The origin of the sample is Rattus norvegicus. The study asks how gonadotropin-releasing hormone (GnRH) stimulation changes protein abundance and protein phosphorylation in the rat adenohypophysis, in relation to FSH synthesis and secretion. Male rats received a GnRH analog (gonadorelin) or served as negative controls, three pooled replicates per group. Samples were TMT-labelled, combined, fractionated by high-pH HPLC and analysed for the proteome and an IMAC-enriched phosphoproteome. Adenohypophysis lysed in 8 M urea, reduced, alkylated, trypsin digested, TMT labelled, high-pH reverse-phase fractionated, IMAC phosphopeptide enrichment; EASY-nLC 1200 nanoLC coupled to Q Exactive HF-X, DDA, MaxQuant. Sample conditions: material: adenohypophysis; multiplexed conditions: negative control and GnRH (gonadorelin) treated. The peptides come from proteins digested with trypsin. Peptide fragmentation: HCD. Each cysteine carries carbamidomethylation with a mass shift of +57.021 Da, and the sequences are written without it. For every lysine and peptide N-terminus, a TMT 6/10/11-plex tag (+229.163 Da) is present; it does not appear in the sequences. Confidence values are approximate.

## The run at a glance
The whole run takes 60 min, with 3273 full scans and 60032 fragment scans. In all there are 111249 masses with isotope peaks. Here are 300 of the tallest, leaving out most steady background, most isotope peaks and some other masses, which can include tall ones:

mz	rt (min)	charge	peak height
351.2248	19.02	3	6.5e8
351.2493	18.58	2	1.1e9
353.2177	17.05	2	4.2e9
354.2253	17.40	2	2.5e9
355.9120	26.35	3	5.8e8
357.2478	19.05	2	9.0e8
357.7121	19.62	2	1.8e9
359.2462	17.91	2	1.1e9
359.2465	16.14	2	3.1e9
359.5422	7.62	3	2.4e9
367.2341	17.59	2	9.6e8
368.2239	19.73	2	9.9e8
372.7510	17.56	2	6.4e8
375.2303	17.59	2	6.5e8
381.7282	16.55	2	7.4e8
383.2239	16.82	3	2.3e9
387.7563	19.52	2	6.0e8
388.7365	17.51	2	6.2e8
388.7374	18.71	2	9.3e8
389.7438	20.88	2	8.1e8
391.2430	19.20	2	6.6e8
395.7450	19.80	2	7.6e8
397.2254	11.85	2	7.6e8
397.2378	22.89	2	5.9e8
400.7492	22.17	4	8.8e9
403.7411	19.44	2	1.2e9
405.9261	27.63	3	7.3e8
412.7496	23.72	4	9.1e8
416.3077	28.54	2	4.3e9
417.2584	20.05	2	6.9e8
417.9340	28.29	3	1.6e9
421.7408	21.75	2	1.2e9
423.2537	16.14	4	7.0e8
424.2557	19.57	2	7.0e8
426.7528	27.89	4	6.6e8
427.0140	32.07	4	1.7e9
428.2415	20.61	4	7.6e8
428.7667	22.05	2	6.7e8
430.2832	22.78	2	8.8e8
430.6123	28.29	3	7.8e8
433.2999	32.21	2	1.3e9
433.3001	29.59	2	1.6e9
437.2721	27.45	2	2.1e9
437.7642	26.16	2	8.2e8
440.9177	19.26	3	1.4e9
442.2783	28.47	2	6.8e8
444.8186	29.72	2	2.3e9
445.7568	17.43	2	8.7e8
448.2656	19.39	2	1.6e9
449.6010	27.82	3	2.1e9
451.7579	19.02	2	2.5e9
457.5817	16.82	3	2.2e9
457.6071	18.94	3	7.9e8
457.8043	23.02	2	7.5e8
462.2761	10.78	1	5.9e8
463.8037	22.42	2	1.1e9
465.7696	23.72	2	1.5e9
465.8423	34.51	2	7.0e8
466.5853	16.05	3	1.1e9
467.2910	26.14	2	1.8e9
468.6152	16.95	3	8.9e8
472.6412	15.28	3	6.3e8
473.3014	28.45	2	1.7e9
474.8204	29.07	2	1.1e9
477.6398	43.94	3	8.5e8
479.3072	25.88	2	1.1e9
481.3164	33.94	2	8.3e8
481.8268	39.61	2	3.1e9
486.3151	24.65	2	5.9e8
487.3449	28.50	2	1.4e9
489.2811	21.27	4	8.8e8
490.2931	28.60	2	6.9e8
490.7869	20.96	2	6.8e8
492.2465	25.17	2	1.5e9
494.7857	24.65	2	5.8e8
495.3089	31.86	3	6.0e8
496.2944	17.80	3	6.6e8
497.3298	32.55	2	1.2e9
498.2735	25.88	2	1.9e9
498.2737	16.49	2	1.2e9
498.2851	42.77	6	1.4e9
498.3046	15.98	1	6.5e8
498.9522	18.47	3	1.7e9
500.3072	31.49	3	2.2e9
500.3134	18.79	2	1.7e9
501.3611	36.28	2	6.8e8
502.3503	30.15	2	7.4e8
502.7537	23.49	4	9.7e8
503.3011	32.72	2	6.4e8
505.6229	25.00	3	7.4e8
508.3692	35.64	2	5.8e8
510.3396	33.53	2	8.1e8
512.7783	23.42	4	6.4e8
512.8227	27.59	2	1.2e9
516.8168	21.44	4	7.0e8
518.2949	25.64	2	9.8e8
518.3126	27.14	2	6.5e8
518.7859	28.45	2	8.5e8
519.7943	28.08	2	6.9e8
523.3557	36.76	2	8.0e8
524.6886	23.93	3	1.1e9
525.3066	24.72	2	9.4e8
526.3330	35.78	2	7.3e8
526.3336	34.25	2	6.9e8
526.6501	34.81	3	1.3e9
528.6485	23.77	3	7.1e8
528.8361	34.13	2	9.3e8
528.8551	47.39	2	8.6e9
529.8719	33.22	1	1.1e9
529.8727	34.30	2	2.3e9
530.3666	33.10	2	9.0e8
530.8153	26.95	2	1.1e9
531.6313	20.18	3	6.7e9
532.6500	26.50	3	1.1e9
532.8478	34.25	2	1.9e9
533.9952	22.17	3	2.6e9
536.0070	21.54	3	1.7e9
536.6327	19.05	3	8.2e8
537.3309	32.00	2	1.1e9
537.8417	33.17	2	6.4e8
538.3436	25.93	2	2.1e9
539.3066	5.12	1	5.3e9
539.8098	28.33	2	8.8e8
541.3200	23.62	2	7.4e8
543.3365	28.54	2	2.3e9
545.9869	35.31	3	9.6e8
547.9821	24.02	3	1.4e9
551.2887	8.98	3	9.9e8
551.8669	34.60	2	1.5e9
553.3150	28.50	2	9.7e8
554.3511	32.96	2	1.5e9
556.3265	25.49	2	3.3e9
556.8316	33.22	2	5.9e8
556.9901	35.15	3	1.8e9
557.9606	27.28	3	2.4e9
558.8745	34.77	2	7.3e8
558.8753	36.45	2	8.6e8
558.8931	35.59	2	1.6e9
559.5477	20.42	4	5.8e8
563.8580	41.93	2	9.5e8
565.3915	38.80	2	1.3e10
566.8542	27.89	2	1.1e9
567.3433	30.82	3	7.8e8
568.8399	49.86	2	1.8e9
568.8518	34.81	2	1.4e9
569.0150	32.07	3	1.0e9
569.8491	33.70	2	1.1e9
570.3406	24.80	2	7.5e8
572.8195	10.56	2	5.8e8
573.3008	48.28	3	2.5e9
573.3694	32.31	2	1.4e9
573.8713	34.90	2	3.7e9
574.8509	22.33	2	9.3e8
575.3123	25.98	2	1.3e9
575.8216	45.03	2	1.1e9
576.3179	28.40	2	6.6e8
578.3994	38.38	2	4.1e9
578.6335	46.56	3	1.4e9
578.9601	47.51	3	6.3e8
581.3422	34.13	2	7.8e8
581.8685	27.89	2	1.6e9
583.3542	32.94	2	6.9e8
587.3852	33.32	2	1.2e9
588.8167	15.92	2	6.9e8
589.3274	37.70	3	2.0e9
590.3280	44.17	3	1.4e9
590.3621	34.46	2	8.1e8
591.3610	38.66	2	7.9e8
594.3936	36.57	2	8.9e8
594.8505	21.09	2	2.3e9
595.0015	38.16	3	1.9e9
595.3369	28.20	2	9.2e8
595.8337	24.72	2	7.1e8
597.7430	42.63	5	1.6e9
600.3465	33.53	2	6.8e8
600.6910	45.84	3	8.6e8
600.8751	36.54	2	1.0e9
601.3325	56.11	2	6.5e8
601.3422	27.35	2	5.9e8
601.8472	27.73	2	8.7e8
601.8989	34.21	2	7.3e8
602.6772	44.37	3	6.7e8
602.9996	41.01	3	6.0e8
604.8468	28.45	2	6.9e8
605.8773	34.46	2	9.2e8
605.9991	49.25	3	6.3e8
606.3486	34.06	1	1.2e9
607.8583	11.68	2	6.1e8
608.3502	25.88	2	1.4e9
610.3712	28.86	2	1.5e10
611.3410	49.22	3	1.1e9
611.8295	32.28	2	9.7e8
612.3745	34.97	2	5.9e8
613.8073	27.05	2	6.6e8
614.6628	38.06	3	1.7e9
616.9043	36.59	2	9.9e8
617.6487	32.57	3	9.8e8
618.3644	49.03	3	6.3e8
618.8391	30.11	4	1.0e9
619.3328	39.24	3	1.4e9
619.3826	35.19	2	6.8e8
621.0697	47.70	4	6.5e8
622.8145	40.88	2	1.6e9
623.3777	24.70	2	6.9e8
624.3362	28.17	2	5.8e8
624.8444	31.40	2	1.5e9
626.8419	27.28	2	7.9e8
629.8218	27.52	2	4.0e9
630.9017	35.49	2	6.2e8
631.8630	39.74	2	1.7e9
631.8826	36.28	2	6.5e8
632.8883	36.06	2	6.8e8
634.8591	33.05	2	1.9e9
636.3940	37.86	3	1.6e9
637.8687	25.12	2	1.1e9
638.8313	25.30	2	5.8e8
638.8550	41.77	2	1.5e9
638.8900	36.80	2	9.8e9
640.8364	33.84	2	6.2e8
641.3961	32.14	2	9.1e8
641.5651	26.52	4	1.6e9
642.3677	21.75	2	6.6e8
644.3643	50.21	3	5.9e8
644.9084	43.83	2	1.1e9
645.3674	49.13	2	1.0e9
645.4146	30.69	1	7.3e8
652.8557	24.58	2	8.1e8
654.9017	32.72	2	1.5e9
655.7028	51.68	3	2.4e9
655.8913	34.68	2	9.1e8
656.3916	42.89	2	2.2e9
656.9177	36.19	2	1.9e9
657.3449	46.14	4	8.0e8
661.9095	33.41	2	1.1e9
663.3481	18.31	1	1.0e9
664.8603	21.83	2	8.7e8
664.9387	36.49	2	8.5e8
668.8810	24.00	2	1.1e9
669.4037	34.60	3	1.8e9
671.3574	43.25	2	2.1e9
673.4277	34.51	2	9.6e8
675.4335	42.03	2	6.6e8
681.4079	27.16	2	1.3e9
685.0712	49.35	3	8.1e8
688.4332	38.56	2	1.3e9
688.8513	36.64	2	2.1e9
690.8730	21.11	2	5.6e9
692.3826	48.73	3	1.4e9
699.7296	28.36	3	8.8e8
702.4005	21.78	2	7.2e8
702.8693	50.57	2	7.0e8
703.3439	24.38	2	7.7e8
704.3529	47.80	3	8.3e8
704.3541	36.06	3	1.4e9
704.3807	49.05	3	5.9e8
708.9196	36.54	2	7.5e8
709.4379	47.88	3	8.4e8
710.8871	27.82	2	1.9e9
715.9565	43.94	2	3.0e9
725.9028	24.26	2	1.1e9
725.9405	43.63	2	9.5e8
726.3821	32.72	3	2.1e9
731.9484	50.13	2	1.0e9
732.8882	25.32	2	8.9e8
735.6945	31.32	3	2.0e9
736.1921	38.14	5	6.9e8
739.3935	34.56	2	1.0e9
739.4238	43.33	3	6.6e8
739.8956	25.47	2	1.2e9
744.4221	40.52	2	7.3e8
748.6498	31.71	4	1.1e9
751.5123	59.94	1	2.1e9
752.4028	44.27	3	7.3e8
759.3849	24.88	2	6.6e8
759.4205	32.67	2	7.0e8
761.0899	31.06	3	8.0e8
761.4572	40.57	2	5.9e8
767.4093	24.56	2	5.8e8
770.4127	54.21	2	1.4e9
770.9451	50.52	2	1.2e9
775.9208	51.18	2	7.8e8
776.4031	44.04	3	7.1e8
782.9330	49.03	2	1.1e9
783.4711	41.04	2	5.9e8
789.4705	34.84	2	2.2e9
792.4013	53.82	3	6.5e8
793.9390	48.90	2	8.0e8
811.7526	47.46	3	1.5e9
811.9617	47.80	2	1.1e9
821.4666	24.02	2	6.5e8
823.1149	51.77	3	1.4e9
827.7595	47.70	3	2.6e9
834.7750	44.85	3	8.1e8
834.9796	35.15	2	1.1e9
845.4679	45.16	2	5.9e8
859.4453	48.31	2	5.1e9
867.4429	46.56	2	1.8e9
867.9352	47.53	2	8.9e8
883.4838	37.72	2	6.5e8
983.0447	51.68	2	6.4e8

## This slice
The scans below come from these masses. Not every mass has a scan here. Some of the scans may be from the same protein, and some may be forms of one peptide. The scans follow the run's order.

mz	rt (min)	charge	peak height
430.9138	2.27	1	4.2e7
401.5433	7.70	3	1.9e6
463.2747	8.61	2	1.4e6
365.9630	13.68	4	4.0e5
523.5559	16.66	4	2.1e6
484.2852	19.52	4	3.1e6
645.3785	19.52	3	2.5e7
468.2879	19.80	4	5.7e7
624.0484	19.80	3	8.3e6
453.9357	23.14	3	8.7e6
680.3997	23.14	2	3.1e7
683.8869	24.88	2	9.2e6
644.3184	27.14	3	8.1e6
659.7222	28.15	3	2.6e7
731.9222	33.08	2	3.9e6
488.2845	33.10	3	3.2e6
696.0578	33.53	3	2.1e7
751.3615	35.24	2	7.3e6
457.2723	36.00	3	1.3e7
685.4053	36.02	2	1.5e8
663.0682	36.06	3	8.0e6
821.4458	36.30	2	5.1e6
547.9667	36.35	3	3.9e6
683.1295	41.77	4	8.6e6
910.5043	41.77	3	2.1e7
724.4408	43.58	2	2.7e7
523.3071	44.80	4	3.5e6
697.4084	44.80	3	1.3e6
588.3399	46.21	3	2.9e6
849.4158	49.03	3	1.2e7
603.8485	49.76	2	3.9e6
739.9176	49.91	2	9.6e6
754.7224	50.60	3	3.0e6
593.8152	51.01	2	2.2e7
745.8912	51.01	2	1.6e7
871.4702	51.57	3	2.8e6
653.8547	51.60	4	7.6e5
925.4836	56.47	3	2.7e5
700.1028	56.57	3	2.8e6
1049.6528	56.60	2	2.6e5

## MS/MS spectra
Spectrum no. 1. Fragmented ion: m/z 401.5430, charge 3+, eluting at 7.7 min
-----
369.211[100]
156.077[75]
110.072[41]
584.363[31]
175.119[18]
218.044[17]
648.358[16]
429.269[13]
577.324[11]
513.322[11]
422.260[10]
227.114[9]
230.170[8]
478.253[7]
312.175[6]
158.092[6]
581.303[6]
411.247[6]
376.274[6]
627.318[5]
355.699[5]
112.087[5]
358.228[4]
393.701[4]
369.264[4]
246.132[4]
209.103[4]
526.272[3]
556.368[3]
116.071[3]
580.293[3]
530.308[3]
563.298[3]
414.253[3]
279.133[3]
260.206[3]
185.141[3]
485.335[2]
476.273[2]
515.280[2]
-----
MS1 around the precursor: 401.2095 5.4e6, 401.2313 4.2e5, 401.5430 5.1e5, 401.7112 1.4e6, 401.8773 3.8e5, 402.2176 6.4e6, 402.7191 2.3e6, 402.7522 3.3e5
Fragment annotation:
175.119,y1
312.175,y2
411.247,y3
526.272,y4
627.318,y5
358.228,b2
429.269,b3
158.092,y1-NH3
110.072,imm. H
112.087,imm. R-NH3
230.170,cleaved tag
Sequences that fit: {"AGAM(ox)TDVHR": "very high"}
Protein: Non-structural maintenance of chromosomes element 1 homolog (Nsmce1, Q499U6)

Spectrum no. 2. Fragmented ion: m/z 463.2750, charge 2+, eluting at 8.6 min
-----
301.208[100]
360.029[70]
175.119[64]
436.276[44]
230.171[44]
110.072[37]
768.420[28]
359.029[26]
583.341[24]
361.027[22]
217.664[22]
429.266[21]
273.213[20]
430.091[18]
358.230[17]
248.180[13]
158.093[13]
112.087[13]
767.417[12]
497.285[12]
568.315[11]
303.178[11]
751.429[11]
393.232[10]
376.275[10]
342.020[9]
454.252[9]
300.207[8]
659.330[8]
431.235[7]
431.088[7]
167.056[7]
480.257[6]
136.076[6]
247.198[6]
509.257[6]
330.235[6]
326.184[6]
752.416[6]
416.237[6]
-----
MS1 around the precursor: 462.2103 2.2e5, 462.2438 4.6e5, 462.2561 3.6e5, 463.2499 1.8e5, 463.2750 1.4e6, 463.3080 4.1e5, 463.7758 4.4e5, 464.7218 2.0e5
Fragment annotation:
175.119,y1
497.285,y5
358.230,b1
429.266,b2
583.341,b4
751.429,b6
158.093,y1-NH3
326.184,y3-NH3
480.257,y5-NH3
330.235,a1
112.087,imm. R-NH3
230.171,cleaved tag
Sequences that fit: {"QAPGPAR": "low"}
Protein: Keratin, type I cytoskeletal 17 (Krt17, Q6IFU8) (or a close relative), a common contaminant, if the peptide is right

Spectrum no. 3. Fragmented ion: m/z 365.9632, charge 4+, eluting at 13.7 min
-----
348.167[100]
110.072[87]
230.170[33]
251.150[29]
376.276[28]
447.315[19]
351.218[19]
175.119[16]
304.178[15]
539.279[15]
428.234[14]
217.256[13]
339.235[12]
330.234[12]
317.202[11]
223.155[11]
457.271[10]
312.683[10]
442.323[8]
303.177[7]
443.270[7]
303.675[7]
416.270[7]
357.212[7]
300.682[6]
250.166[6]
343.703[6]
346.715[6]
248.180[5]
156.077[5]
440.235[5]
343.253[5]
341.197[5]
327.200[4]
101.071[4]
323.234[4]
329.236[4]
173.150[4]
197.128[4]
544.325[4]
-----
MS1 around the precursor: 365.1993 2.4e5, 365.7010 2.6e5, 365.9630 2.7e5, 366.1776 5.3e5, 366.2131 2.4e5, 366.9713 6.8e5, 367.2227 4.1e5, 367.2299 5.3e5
Fragment annotation:
175.119,y1
303.177,y2
440.235,y3
343.253,b1
544.325,b3
341.197,b4²⁺
101.071,imm. Q
110.072,imm. H
230.170,cleaved tag
Sequences that fit: {"LNSHLVQHQR": "very high"}
Protein: Zinc finger protein 655 (Zfp655, A0A8I5ZQZ7)

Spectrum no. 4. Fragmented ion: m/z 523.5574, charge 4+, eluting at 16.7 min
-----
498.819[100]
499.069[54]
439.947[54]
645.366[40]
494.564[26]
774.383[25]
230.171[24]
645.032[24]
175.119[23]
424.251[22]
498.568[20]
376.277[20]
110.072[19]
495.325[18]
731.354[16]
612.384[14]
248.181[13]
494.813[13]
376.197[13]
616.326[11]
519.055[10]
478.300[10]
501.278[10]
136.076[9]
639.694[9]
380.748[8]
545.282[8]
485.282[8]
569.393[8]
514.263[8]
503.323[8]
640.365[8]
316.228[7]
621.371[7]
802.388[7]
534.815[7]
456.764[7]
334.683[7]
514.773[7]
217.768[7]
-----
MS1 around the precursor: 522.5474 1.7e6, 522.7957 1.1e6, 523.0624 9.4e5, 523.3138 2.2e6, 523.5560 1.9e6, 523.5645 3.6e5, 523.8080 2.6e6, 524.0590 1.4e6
Fragment annotation:
175.119,y1
316.228,y3²⁺
380.748,y4²⁺
439.947,y7³⁺
774.383,b5
519.055,precursor-H2O⁴⁺
230.171,cleaved tag
Sequences that fit: {"QATEN(deam)AKEEVKR": "very low"}
Protein: Elongation factor 1-gamma (Eef1g, Q68FR6), if the peptide is right

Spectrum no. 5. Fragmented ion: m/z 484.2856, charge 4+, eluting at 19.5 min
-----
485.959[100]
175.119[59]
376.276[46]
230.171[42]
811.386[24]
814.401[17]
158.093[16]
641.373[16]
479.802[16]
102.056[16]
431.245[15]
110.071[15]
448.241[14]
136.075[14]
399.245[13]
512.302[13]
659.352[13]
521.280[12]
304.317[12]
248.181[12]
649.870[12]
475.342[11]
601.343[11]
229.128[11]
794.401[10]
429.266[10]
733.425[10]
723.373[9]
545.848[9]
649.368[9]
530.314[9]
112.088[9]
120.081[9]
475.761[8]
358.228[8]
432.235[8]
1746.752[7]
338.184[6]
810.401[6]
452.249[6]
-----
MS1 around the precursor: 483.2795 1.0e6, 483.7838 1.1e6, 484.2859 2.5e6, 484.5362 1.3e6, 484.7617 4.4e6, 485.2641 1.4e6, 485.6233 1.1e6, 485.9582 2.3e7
Fragment annotation:
376.276,y1
475.342,y2
733.425,y4
545.848,y5²⁺
358.228,b1
429.266,b2
530.314,b3
659.352,b4
601.343,b7²⁺
512.302,b3-H2O
102.056,imm. E
230.171,cleaved tag
Sequences that fit: {"QATENAKEEVK": "very high"}
Protein: Elongation factor 1-gamma (Eef1g, Q68FR6)

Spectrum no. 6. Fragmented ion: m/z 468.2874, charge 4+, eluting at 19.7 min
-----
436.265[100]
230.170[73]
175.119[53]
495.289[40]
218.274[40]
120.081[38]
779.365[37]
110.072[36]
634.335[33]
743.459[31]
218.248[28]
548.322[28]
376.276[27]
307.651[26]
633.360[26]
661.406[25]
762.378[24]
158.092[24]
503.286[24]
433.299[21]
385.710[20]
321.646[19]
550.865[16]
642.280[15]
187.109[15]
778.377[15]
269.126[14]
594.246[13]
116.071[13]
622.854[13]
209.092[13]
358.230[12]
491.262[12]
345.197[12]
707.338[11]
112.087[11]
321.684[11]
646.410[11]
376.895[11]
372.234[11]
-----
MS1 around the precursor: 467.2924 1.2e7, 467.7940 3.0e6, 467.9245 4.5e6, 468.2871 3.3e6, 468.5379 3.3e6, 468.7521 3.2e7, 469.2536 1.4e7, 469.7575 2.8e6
Fragment annotation:
376.276,y1
646.410,y4
743.459,y5
372.234,y5²⁺
550.865,y6²⁺
358.230,b1
495.289,b2
321.684,b3²⁺
385.710,b4²⁺
269.126,internal PGN
110.072,imm. H
120.081,imm. F
230.170,cleaved tag
Sequences that fit: {"QHFQKPGNVK": "very high"}
Protein: MICOS complex subunit (Apoo, M0R7V3)

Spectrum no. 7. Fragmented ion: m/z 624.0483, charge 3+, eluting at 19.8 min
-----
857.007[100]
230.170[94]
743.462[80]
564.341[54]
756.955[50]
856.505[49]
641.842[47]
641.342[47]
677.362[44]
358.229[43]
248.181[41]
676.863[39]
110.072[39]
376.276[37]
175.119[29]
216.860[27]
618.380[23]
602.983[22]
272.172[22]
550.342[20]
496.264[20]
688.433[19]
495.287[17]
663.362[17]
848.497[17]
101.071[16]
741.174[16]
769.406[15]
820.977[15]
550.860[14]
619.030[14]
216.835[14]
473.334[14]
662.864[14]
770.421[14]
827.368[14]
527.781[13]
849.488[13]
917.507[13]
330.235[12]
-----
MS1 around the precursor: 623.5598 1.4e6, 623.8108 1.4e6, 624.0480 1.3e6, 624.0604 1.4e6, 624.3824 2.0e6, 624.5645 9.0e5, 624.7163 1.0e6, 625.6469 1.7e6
The same neutral mass as scan 6, in a different charge state and at about the same time. The peaks in common include that scan's b1, b2, y1, y5 and y6²⁺.
Fragment annotation:
376.276,y1
743.462,y5
550.860,y6²⁺
688.433,y8²⁺
756.955,y9²⁺
358.229,b1
495.287,b2
770.421,b4
564.341,b5²⁺
330.235,a1
618.380,precursor-NH3³⁺
101.071,imm. Q
110.072,imm. H
230.170,cleaved tag
Sequences that fit: {"QHFQKPGNVK": "very high"}
Protein: MICOS complex subunit (Apoo, M0R7V3)

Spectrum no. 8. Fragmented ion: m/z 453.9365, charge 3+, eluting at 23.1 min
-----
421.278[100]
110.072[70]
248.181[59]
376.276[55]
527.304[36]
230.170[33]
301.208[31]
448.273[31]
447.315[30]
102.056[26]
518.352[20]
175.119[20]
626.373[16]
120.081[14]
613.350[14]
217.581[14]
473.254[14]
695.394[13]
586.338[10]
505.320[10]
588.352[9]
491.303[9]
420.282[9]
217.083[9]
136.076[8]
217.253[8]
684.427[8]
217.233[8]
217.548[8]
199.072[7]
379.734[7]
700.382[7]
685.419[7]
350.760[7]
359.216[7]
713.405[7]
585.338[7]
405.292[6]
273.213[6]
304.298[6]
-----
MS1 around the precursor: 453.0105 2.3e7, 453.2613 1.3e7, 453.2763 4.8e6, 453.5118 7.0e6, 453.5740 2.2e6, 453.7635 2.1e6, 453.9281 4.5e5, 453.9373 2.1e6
Fragment annotation:
376.276,y1
447.315,y2
518.352,y3
301.208,b1
527.304,b3
626.373,b4
713.405,b5
695.394,b5-H2O
273.213,a1
102.056,imm. E
230.170,cleaved tag
Sequences that fit: {"APEVSEAAK": "very high"}
Protein: Melanoma-associated antigen D1 (Maged2, Q9EPI7)

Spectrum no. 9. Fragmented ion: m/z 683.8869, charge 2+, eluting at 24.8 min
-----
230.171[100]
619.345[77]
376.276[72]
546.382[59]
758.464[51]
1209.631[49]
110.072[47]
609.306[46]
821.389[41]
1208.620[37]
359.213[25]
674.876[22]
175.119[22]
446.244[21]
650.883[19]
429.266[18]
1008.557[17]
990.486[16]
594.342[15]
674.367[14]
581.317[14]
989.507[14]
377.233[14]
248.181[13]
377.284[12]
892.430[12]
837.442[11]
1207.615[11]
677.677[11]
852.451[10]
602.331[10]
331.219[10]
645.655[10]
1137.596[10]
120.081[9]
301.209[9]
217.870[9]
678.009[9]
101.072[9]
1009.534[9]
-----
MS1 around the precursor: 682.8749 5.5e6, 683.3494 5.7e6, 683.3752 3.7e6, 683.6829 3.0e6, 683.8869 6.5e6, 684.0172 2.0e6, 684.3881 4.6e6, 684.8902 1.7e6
Fragment annotation:
376.276,y1
546.382,y3
758.464,y5
1008.557,y7
359.213,b1
446.244,b2
609.306,b3
821.389,b5
892.430,b6
331.219,a1
581.317,a3
674.876,precursor-H2O²⁺
230.171,cleaved tag
Sequences that fit: {"ESYPDAVK": "very high"}
Protein: Non-structural maintenance of chromosomes element 1 homolog (Nsmce1, Q499U6)

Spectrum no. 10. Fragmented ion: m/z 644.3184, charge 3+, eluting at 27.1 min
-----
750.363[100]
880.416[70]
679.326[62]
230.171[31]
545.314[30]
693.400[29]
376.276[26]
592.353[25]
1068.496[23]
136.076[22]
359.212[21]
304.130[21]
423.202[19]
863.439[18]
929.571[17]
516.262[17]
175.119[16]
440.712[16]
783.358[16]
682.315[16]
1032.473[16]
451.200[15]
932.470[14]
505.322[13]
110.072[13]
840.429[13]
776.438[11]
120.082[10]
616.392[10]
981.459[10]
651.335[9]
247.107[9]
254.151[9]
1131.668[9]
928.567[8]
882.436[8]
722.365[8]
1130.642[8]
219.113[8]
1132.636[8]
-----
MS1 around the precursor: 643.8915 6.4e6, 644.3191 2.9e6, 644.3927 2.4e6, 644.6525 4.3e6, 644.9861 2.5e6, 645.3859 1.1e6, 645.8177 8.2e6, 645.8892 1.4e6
Fragment annotation:
175.119,y1
682.315,y5
783.358,y6
880.416,y7
440.712,y7²⁺
981.459,y8
1068.496,y9
516.262,b3
679.326,b4
750.363,b5
863.439,b6
932.470,b7-H2O
651.335,a4
722.365,a5
136.076,imm. Y
230.171,cleaved tag
Sequences that fit: {"NN(deam)GYAISTPTSEQYR": "moderate", "N(deam)NGYAISTPTSEQYR": "very low"}
The doubt is over which residue is modified.
Protein: 2-oxoisovalerate dehydrogenase subunit alpha, mitochondrial (Bckdha, P11960)

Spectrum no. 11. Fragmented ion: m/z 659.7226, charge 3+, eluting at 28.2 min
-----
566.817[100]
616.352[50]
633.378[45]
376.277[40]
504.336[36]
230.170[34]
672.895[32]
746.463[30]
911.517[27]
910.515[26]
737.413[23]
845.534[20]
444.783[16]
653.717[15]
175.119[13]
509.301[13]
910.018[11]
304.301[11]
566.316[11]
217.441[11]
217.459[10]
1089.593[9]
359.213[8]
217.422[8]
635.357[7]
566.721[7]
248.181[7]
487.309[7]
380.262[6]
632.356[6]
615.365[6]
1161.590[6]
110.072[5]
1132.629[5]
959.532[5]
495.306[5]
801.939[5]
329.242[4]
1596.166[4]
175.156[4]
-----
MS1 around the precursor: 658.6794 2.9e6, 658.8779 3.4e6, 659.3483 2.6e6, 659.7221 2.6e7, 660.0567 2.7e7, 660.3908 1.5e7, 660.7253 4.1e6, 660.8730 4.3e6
Fragment annotation:
376.277,y1
504.336,y2
633.378,y3
746.463,y4
845.534,y5
1089.593,y7
380.262,b3²⁺
444.783,b4²⁺
509.301,b5²⁺
1132.629,b6
566.817,b6²⁺
616.352,b7²⁺
672.895,b8²⁺
737.413,b9²⁺
487.309,y2-NH3
615.365,y3-H2O
653.717,precursor-H2O³⁺
230.170,cleaved tag
Sequences that fit: {"KATEEDVLEQK": "very high"}
Protein: Antithrombin-III (rCG_45963, A6ID68)

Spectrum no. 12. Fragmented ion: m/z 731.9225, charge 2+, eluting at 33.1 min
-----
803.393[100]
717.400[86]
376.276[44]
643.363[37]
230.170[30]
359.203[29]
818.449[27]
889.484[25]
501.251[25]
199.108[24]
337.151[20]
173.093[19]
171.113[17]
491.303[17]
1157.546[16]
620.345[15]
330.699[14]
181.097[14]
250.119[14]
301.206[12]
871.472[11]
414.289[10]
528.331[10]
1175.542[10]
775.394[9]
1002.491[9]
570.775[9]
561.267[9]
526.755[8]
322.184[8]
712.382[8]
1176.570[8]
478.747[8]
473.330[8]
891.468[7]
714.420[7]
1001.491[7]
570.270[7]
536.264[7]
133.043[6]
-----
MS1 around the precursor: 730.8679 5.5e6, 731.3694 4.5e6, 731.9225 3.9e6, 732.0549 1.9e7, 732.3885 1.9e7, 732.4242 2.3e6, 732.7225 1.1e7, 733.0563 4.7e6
Fragment annotation:
376.276,y1
473.330,y2
301.206,b1
414.289,b2
133.043,imm. C(cam)
230.170,cleaved tag
Sequences that fit: {"ALESLSCPK": "high"}
Protein: GDH/6PGL endoplasmic bifunctional protein (H6pd, A6IUC4)

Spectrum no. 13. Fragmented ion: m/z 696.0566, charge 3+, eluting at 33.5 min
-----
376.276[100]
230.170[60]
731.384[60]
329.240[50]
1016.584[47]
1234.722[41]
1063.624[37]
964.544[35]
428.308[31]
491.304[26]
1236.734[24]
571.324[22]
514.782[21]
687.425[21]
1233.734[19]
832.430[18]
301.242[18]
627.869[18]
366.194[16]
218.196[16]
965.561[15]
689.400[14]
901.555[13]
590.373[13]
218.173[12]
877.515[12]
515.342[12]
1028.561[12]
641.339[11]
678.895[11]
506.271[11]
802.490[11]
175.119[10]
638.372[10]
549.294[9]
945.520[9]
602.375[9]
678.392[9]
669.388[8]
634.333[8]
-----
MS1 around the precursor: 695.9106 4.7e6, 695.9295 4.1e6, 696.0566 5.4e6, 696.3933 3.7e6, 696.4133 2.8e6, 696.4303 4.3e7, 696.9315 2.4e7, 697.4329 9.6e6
Fragment annotation:
175.119,y1
506.271,y4
634.333,y6
731.384,y7
366.194,y7²⁺
832.430,y8
945.520,y9
1028.561,b7
514.782,b7²⁺
571.324,b8²⁺
627.869,b9²⁺
678.392,b10²⁺
669.388,b10-H2O²⁺
230.170,cleaved tag
678.895,b10²⁺ M+1
Sequences that fit: {"RPVTSEELLTPGAPYAR": "high"}
Protein: DEP domain containing MTOR-interacting protein (Deptor, F1M8Y4)
Further peaks fit a co-eluting peptide: VVSSSIVDK [z=2] - y1 376.276, b2 428.308, y2 491.304, b3 515.342, y3 590.373, b4 602.375, b5 689.400, b6 802.490, b7 901.555, b8 1016.584, y8 1063.624

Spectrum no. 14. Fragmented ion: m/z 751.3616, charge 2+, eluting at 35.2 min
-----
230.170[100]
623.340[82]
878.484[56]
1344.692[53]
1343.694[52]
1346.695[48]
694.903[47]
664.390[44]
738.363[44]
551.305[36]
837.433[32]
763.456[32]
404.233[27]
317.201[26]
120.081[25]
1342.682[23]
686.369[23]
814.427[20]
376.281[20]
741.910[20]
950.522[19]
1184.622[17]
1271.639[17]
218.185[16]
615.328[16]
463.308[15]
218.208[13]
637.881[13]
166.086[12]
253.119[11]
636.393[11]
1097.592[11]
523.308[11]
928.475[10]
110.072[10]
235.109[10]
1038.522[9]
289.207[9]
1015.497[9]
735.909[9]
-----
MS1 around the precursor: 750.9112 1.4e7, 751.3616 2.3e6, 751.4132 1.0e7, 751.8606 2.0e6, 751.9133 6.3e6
Fragment annotation:
166.086,y1
253.119,y2
615.328,b3
686.369,b4
814.427,b5
928.475,b6
1015.497,b7
235.109,y2-H2O
120.081,imm. F
230.170,cleaved tag
Sequences that fit: {"EQQAQNSFSSF": "high"}
Protein: N-acetyl-D-glucosamine kinase (Nagk, P81799)

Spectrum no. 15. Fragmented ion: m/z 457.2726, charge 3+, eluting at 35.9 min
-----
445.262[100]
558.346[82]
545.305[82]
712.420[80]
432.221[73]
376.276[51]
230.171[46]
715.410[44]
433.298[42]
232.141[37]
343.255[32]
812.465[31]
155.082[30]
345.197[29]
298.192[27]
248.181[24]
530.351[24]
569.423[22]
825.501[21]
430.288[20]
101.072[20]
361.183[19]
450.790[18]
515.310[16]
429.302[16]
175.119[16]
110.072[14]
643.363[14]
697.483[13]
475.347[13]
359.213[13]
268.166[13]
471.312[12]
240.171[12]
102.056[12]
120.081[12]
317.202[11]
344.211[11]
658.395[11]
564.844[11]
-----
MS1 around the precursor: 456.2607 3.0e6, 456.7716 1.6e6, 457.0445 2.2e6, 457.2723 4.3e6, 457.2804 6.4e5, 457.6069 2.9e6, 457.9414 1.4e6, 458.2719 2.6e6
Fragment annotation:
175.119,y1
232.141,y2
361.183,y3
432.221,y4
545.305,y5
658.395,y6
715.410,y7
812.465,y8
317.202,b1
445.262,b2
558.346,b3
712.420,b5
825.501,b6
530.351,a3
155.082,internal PG
268.166,internal LPG
101.072,imm. Q
102.056,imm. E
230.171,cleaved tag
Sequences that fit: {"SQLPGIIAEGR": "very high"}
Protein: Antithrombin-III (rCG_45963, A6ID68)

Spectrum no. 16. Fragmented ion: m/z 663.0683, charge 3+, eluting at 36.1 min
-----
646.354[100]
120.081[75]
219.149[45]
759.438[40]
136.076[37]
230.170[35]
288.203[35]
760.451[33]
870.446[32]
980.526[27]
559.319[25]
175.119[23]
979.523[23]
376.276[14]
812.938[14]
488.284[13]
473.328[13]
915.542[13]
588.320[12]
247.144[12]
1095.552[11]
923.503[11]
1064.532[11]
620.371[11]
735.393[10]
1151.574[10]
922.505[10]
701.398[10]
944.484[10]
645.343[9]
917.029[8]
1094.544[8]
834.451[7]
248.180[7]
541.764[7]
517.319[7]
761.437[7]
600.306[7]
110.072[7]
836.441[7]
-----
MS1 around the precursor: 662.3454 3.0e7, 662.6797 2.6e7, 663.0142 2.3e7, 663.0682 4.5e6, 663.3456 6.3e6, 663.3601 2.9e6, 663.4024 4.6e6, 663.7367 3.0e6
Fragment annotation:
376.276,y1
473.328,y2
701.398,b8²⁺
230.170,cleaved tag
Sequences that fit: {"SQLEKPMEIPK": "moderate", "SSARAAEAKQGLALR": "very low"}
The fragments do not clearly separate these candidates.
Protein: Type II inositol 1,4,5-trisphosphate 5-phosphatase (Inpp5b, D4A2N2), if the peptide is right

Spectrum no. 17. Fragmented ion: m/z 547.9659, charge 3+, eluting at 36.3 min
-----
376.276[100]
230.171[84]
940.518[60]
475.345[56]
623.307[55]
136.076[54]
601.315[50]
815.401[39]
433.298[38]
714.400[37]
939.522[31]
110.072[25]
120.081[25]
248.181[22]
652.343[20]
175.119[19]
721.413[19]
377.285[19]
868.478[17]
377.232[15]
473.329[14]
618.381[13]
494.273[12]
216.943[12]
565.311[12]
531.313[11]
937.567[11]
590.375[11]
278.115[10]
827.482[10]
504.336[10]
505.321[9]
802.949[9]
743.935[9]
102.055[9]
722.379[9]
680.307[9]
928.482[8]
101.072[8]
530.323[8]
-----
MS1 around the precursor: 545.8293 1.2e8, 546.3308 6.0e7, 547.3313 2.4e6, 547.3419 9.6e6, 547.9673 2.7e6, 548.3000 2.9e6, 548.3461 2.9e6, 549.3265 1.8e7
Fragment annotation:
175.119,y1
494.273,y4
565.311,y5
652.343,y6
815.401,y7
928.482,y8
601.315,b3
714.400,b4
827.482,b5
101.072,imm. Q
136.076,imm. Y
230.171,cleaved tag
Sequences that fit: {"DQQLIYSAGVYR": "very high"}
Protein: Anaphase-promoting complex subunit 2 (Anapc2, F7EWF8)

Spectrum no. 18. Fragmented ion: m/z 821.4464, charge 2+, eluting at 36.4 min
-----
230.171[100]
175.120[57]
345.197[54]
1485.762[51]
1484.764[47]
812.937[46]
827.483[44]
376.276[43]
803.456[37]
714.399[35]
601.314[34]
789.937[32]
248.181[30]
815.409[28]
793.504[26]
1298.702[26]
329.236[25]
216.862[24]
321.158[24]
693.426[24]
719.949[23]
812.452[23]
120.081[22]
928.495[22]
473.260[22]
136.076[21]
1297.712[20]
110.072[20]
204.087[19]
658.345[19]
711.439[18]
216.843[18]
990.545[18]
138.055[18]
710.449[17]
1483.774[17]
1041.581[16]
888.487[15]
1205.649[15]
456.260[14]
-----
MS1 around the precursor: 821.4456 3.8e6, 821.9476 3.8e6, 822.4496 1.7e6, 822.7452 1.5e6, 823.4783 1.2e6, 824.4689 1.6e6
Same neutral mass as scan 17, at another charge and at about the same time. Recurring here: scan 17's b3, b4, b5, y1, y7 and y8.
Fragment annotation:
175.120,y1
815.409,y7
928.495,y8
1041.581,y9
1297.712,y11
345.197,b1
473.260,b2
601.314,b3
714.399,b4
827.483,b5
990.545,b6
1205.649,b9
321.158,y2-NH3
812.452,precursor-H2O²⁺
812.937,precursor-NH3²⁺
136.076,imm. Y
230.171,cleaved tag
Sequences that fit: {"DQQLIYSAGVYR": "very high"}
Protein: Anaphase-promoting complex subunit 2 (Anapc2, F7EWF8)

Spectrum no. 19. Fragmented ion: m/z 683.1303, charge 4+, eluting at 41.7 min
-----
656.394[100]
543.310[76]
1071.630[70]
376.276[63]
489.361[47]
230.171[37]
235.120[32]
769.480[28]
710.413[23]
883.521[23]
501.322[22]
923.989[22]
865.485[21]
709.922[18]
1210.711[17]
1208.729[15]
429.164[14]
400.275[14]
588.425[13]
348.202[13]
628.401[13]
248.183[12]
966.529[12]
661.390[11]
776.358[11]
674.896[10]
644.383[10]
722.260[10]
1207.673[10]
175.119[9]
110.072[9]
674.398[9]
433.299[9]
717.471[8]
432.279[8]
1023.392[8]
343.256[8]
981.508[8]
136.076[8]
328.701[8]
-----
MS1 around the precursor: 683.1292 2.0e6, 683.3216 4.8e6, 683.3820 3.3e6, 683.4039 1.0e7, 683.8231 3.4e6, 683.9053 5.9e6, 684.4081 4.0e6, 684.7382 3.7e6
Fragment annotation:
376.276,y1
489.361,y2
588.425,y3
717.471,y4
1071.630,y7
661.390,y9²⁺
709.922,y10²⁺
923.989,y14²⁺
543.310,b3
656.394,b4
769.480,b5
883.521,b6
628.401,a4
235.120,internal PH
348.202,internal PHL
429.164,internal PSED
110.072,imm. H
230.171,cleaved tag
Sequences that fit: {"QGQIINPSEDPHLPQEEVLK": "very high"}
Protein: 2-oxoisovalerate dehydrogenase subunit alpha, mitochondrial (Bckdha, P11960)

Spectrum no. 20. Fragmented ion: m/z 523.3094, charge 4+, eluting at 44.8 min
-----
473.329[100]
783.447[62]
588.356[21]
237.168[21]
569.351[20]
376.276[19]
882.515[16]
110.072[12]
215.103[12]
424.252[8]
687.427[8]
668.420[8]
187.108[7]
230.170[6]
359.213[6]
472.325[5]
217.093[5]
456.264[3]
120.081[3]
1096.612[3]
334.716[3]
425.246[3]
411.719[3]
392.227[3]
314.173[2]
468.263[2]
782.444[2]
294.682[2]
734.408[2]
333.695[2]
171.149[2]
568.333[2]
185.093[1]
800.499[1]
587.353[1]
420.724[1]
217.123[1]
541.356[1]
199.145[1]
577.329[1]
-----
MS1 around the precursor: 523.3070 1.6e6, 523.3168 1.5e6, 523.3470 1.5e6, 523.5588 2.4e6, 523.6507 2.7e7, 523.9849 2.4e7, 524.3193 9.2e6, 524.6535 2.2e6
Fragment annotation:
376.276,y1
473.329,y2
237.168,y2²⁺
588.356,y3
294.682,y3²⁺
687.427,y4
569.351,y8²⁺
424.252,b2
333.695,b4²⁺
420.724,b6²⁺
577.329,b9²⁺
411.719,b6-H2O²⁺
468.263,b7-H2O²⁺
187.108,internal VD-CO
215.103,internal VD
110.072,imm. H
230.170,cleaved tag
Sequences that fit: {"GHLESSLLSHLVDPK": "very high"}
Protein: Galactosylgalactosylxylosylprotein 3-beta-glucuronosyltransferase (rCG_47637, A6HZX6)

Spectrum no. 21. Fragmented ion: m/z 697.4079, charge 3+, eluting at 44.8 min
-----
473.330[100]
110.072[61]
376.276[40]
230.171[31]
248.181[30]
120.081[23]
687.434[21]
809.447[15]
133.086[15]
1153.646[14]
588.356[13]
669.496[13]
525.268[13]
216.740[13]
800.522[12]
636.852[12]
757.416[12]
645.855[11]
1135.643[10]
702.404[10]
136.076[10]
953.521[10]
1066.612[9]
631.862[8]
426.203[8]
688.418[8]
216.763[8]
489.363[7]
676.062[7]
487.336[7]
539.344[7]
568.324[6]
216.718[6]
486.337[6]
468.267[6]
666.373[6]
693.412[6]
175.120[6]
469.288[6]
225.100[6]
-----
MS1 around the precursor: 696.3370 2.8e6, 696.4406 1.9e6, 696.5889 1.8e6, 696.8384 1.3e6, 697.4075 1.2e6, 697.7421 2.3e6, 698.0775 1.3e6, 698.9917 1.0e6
Same neutral mass as scan 20, at another charge and at about the same time. The peaks in common include that scan's y1, y2 and y3.
Fragment annotation:
376.276,y1
473.330,y2
588.356,y3
469.288,y6²⁺
666.373,b4
953.521,b7
1066.612,b8
1153.646,b9
645.855,b10²⁺
702.404,b11²⁺
809.447,b13²⁺
468.267,b7-H2O²⁺
1135.643,b9-H2O
568.324,b9-H2O²⁺
636.852,b10-H2O²⁺
225.100,internal SH
110.072,imm. H
230.171,cleaved tag
Sequences that fit: {"GHLESSLLSHLVDPK": "very high"}
Protein: Galactosylgalactosylxylosylprotein 3-beta-glucuronosyltransferase (rCG_47637, A6HZX6)

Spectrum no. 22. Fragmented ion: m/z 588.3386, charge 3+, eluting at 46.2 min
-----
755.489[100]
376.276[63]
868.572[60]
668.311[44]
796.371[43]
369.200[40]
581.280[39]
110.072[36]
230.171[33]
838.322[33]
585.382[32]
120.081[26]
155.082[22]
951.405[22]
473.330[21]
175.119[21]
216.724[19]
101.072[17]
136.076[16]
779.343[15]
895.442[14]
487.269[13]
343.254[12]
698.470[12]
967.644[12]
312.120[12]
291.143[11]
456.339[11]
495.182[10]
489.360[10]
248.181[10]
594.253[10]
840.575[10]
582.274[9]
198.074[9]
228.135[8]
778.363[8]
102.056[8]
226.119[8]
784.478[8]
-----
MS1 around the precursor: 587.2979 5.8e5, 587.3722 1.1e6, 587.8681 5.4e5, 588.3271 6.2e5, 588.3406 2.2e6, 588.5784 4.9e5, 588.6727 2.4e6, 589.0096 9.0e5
Fragment annotation:
175.119,y1
369.200,y3
581.280,y5
291.143,y5²⁺
668.311,y6
796.371,y7
895.442,y8
343.254,b1
456.339,b2
585.382,b3
698.470,b4
755.489,b5
868.572,b6
967.644,b7
778.363,y7-H2O
779.343,y7-NH3
840.575,a6
228.135,internal VQ
101.072,imm. Q
102.056,imm. E
110.072,imm. H
230.171,cleaved tag
Sequences that fit: {"LLELGLVQSPDGHR": "very high"}
Protein: BPI fold-containing family A member 1 (Bpifa1, Q8K4I4)

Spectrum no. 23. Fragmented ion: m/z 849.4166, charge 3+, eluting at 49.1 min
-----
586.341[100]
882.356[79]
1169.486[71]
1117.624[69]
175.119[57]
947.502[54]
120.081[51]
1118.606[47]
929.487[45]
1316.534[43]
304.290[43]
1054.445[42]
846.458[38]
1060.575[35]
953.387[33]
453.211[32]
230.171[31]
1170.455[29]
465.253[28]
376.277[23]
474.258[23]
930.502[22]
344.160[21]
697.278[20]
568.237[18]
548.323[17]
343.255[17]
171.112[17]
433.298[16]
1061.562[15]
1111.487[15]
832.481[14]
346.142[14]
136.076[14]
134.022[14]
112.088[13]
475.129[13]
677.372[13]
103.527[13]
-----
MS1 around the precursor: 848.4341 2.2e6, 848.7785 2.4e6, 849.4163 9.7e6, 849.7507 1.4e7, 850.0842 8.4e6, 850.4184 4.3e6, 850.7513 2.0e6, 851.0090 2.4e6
Fragment annotation:
175.119,y1
453.211,y3
568.237,y4
697.278,y5
882.356,y7
953.387,y8
1054.445,y9
1169.486,y10
1316.534,y11
343.255,b1
586.341,b4
846.458,b6
947.502,b7
1060.575,b8
1117.624,b9
929.487,b7-H2O
171.112,internal LG
112.088,imm. R-NH3
120.081,imm. F
136.076,imm. Y
230.171,cleaved tag
Sequences that fit: {"IGGEPYTLGLFDTAGQEDYDR": "very high"}
Protein: Cell division control protein 42 homolog (Cdc42, Q8CFN2)

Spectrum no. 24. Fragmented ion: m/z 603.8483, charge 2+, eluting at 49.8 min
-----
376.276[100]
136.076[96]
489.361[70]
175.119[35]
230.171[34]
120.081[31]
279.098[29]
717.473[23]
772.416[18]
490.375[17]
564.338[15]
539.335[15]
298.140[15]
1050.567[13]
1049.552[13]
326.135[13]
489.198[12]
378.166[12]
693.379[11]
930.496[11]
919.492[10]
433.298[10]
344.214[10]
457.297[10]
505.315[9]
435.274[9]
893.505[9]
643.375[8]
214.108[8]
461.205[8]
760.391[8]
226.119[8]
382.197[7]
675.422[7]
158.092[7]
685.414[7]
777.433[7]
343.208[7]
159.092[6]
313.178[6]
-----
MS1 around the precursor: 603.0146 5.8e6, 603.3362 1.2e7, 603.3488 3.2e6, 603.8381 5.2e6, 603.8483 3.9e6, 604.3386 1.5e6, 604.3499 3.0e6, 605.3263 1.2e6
Fragment annotation:
175.119,y1
435.274,y3
344.214,b1
457.297,b2
643.375,b3
772.416,b4
919.492,b5
158.092,y1-NH3
120.081,imm. F
159.092,imm. W
230.171,cleaved tag
Sequences that fit: {"NIWEFLR": "high"}
Protein: FAD synthase (rCG_62600, A6J6F7)

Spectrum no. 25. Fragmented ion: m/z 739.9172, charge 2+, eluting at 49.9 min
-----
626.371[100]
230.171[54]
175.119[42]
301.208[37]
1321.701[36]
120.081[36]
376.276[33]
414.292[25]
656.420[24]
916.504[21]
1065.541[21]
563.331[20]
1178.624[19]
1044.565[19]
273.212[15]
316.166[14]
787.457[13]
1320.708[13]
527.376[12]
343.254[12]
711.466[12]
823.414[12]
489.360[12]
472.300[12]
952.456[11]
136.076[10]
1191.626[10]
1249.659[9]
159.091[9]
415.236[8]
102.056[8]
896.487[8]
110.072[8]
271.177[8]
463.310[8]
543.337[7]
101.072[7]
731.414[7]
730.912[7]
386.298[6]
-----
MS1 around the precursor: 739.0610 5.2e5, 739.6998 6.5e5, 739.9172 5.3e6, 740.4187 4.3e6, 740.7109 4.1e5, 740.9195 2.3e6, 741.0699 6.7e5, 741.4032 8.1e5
Fragment annotation:
175.119,y1
563.331,y4
823.414,y6
952.456,y7
1065.541,y8
1178.624,y9
301.208,b1
414.292,b2
527.376,b3
656.420,b4
787.457,b5
916.504,b6
1044.565,b7
1191.626,b8
271.177,y2-NH3
273.212,a1
386.298,a2
730.912,precursor-H2O²⁺
101.072,imm. Q
102.056,imm. E
120.081,imm. F
230.171,cleaved tag
731.414,precursor-H2O²⁺ M+1
Sequences that fit: {"AILEMEQFIR": "very high"}
Protein: Non-structural maintenance of chromosomes element 1 homolog (Nsmce1, Q499U6)

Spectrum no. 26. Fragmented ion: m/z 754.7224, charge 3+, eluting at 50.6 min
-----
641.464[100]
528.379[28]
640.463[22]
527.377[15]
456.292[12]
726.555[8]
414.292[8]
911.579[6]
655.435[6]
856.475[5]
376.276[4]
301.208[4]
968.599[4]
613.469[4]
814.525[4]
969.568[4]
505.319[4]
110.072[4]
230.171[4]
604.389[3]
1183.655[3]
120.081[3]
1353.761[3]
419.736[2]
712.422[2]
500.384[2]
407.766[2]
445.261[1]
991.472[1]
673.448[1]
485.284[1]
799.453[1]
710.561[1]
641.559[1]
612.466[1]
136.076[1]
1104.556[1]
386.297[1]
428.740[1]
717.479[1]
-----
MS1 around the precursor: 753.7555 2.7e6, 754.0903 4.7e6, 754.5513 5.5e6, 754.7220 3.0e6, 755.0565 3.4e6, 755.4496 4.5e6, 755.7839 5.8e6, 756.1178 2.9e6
Fragment annotation:
991.472,y8
1104.556,y9
110.072,imm. H
120.081,imm. F
230.171,cleaved tag
Sequences that fit: {"LTEDFVSHLETELEQSR": "low"}
Protein: Ecotropic viral integration site 5-like (Evi5l, A0A0G2K1A4), if the peptide is right
Further peaks fit a co-eluting peptide: NTPGLSGLVDLGPPLVEK [z=3] - y1 376.276, b2 445.261, y2 505.319, y3 604.389, b5 712.422, b6 799.453, y5 814.525, b7 856.475, y6 911.579, y7 968.599, b10 1183.655, b12 1353.761

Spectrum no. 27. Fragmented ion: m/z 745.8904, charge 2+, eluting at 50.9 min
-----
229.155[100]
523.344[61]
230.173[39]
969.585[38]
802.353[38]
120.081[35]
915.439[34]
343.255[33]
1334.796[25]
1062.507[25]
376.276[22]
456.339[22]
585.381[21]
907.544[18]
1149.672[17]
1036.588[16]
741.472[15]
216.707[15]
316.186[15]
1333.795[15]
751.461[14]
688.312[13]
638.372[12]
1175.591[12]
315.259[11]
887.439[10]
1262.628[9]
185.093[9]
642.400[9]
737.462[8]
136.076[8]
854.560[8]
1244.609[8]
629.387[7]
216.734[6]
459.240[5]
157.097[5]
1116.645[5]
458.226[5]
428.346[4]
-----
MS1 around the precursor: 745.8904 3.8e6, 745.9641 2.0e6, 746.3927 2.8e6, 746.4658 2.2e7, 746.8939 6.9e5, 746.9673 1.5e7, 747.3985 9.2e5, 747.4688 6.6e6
Fragment annotation:
229.155,y2
316.186,y3
459.240,b2
688.312,b4
802.353,b5
915.439,b6
1062.507,b7
1175.591,b8
1262.628,b9
1244.609,b9-H2O
887.439,a6
120.081,imm. F
230.173,cleaved tag
Sequences that fit: {"NDNDNIFLSPL": "very high"}
Protein: Antithrombin-III (rCG_45963, A6ID68)

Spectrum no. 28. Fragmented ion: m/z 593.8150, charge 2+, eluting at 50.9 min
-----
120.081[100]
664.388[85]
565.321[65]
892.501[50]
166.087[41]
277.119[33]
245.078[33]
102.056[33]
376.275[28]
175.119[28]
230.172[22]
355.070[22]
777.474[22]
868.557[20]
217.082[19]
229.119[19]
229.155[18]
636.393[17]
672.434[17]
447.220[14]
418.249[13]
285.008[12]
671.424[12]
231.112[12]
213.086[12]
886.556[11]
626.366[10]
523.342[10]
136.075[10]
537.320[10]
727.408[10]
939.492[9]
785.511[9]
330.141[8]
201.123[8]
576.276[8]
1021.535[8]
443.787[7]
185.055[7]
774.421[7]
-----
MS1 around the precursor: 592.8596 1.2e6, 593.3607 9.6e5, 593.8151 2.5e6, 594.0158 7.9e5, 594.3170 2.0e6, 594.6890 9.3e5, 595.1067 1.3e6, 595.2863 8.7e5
Fragment annotation:
166.087,y1
418.249,b2
565.321,b3
664.388,b4
777.474,b5
892.501,b6
1021.535,b7
277.119,y2-H2O
636.393,a4
201.123,internal LD-CO
217.082,internal DE-CO
229.119,internal LD
245.078,internal DE
102.056,imm. E
120.081,imm. F
230.172,cleaved tag
Sequences that fit: {"STFVLDEF": "very high"}
Protein: Elongation factor 1-gamma (Eef1g, Q68FR6)

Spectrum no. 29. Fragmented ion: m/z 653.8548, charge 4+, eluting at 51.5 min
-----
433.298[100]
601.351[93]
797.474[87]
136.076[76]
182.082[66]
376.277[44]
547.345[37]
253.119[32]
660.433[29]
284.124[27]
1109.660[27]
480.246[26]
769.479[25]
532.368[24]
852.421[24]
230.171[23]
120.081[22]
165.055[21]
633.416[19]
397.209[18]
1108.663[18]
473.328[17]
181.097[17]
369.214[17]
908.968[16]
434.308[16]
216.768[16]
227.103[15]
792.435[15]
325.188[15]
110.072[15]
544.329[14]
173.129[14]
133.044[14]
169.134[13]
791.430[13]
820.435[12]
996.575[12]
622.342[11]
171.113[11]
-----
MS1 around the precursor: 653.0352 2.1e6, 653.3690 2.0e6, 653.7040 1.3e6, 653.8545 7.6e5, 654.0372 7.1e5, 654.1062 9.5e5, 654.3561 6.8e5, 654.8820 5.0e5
Fragment annotation:
376.277,y1
433.298,y2
532.368,y3
633.416,y4
547.345,b3
660.433,b4
852.421,b12²⁺
908.968,b13²⁺
110.072,imm. H
120.081,imm. F
133.044,imm. C(cam)
136.076,imm. Y
230.171,cleaved tag
Sequences that fit: {"FGIICM(ox)EDLIHEIYTVGK": "high"}
Protein: Large ribosomal subunit protein uL30 (Rpl7, P05426)

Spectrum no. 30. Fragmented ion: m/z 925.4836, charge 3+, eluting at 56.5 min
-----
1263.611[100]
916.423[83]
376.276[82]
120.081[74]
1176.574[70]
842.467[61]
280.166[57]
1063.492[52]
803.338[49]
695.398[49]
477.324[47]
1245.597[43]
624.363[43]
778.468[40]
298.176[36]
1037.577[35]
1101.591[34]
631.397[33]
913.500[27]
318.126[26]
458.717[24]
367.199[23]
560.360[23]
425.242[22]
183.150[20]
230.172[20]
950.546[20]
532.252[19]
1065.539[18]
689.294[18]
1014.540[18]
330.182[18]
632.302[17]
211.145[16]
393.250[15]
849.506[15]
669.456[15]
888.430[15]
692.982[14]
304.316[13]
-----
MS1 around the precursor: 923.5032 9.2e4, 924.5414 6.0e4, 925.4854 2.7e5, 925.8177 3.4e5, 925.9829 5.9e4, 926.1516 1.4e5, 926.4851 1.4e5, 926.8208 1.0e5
Fragment annotation:
376.276,y1
477.324,y2
624.363,y3
695.398,y4
842.467,y5
913.500,y6
1101.591,y8
689.294,b4
803.338,b5
916.423,b6
1063.492,b7
1176.574,b8
1263.611,b9
560.360,y3-CH4SO
631.397,y4-CH4SO
778.468,y5-CH4SO
849.506,y6-CH4SO
950.546,y7-CH4SO
1245.597,b9-H2O
888.430,a6
183.150,internal PL-CO
211.145,internal PL
280.166,internal LSP-H2O
298.176,internal LSP
120.081,imm. F
230.172,cleaved tag
Sequences that fit: {"N(deam)DNDNIFLSPLSISTAFAM(ox)TK": "low", "NDN(deam)DNIFLSPLSISTAFAM(ox)TK": "very low"}
The doubt is over which residue is modified.
Protein: Antithrombin-III (rCG_45963, A6ID68)

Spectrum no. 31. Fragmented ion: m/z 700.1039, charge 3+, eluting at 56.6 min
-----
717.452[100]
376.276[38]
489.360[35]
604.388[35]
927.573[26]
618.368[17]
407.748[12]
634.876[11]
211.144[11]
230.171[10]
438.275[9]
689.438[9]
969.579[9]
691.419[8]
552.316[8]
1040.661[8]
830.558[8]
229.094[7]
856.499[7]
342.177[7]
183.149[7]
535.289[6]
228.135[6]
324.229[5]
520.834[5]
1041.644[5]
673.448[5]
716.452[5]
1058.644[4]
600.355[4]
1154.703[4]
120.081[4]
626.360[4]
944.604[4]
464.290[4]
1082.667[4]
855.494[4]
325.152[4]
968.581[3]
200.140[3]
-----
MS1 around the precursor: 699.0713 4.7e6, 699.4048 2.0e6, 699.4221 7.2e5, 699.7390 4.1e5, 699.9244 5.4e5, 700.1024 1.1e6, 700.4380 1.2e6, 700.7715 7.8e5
Fragment annotation:
376.276,y1
489.360,y2
604.388,y3
830.558,y5
944.604,y6
1058.644,y7
618.368,b4
927.573,b7
1040.661,b8
1154.703,b9
464.290,y6-NH3²⁺
600.355,b4-H2O
183.149,internal PL-CO
200.140,internal LN-CO
211.144,internal PL
228.135,internal LN
229.094,internal NN
324.229,internal PLL
342.177,internal LNN
438.275,internal PLLN
552.316,internal PLLNN
230.171,cleaved tag
Sequences that fit: {"LTSSVPLLNNILDIK": "very high"}
Protein: BPI fold-containing family A member 1 (Bpifa1, Q8K4I4)

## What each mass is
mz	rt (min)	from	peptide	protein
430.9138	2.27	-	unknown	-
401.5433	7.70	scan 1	AGAM(ox)TDVHR	Nsmce1
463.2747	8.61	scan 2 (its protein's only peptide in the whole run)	QAPGPAR (uncertain)	Krt17 (or a close relative), a contaminant, if the peptide is right (rests on one peptide)
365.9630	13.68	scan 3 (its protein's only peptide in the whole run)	LNSHLVQHQR	Zfp655 (rests on one peptide)
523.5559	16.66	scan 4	QATEN(deam)AKEEVKR (only a guess)	Eef1g, if the peptide is right
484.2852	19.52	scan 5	QATENAKEEVK	Eef1g
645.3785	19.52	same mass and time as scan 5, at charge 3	QATENAKEEVK	Eef1g
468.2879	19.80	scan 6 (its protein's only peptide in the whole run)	QHFQKPGNVK	Apoo (rests on one peptide)
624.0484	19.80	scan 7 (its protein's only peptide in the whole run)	QHFQKPGNVK	Apoo (rests on one peptide)
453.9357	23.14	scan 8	APEVSEAAK	Maged2
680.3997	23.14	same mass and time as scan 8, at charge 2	APEVSEAAK	Maged2
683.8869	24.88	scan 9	ESYPDAVK	Nsmce1
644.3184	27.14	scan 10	NN(deam)GYAISTPTSEQYR (site uncertain)	Bckdha
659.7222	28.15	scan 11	KATEEDVLEQK	Antithrombin-III (A6ID68)
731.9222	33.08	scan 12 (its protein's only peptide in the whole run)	ALESLSCPK	H6pd (rests on one peptide)
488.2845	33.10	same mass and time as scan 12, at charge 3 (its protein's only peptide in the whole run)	ALESLSCPK	H6pd (rests on one peptide)
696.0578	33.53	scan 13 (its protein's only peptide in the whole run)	RPVTSEELLTPGAPYAR	Deptor (rests on one peptide)
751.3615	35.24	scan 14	EQQAQNSFSSF	Nagk
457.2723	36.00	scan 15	SQLPGIIAEGR	Antithrombin-III (A6ID68)
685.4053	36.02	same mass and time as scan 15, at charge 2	SQLPGIIAEGR	Antithrombin-III (A6ID68)
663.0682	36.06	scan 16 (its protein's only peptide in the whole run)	SQLEKPMEIPK (uncertain)	Inpp5b, if the peptide is right (rests on one peptide)
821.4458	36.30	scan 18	DQQLIYSAGVYR	Anapc2
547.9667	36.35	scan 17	DQQLIYSAGVYR	Anapc2
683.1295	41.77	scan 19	QGQIINPSEDPHLPQEEVLK	Bckdha
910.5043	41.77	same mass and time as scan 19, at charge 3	QGQIINPSEDPHLPQEEVLK	Bckdha
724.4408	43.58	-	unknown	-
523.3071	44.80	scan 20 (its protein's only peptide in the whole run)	GHLESSLLSHLVDPK	Galactosylgalactosylxylosylprotein 3-beta-glucuronosyltransferase (A6HZX6) (rests on one peptide)
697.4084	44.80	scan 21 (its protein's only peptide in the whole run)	GHLESSLLSHLVDPK	Galactosylgalactosylxylosylprotein 3-beta-glucuronosyltransferase (A6HZX6) (rests on one peptide)
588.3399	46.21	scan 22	LLELGLVQSPDGHR	Bpifa1
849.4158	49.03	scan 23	IGGEPYTLGLFDTAGQEDYDR	Cdc42
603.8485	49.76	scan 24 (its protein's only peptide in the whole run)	NIWEFLR	FAD synthase (A6J6F7) (rests on one peptide)
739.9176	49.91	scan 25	AILEMEQFIR	Nsmce1
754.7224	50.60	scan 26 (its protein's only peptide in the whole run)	LTEDFVSHLETELEQSR (uncertain)	Evi5l, if the peptide is right (rests on one peptide)
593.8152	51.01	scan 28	STFVLDEF	Eef1g
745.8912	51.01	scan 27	NDNDNIFLSPL	Antithrombin-III (A6ID68)
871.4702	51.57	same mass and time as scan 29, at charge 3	FGIICM(ox)EDLIHEIYTVGK	Rpl7
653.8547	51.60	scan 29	FGIICM(ox)EDLIHEIYTVGK	Rpl7
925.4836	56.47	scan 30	N(deam)DNDNIFLSPLSISTAFAM(ox)TK (site uncertain)	Antithrombin-III (A6ID68)
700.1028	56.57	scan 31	LTSSVPLLNNILDIK	Bpifa1
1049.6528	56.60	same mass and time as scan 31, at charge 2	LTSSVPLLNNILDIK	Bpifa1

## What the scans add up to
- Scans 1, 9 and 25: 3 peptides of Non-structural maintenance of chromosomes element 1 homolog (Nsmce1, Q499U6). These scans cover residues 8-16 and 172-189 of its 266 residues.
- Scans 5 and 28: 2 peptides of Elongation factor 1-gamma (Eef1g, Q68FR6). These scans cover residues 126-136 and 286-293 of its 437 residues. Scan 4 may belong here too.
- Scans 10 and 19: 2 peptides of 2-oxoisovalerate dehydrogenase subunit alpha, mitochondrial (Bckdha, P11960). These scans cover residues 81-100 and 262-276 of its 441 residues.
- Scans 11, 15, 27 and 30: 4 peptides of Antithrombin-III (rCG_45963, A6ID68). These scans cover residues 30-40, 72-92 and 350-360 of its 433 residues.
- Scans 22 and 31: 2 peptides of BPI fold-containing family A member 1 (Bpifa1, Q8K4I4). These scans cover residues 112-126 and 132-145 of its 270 residues.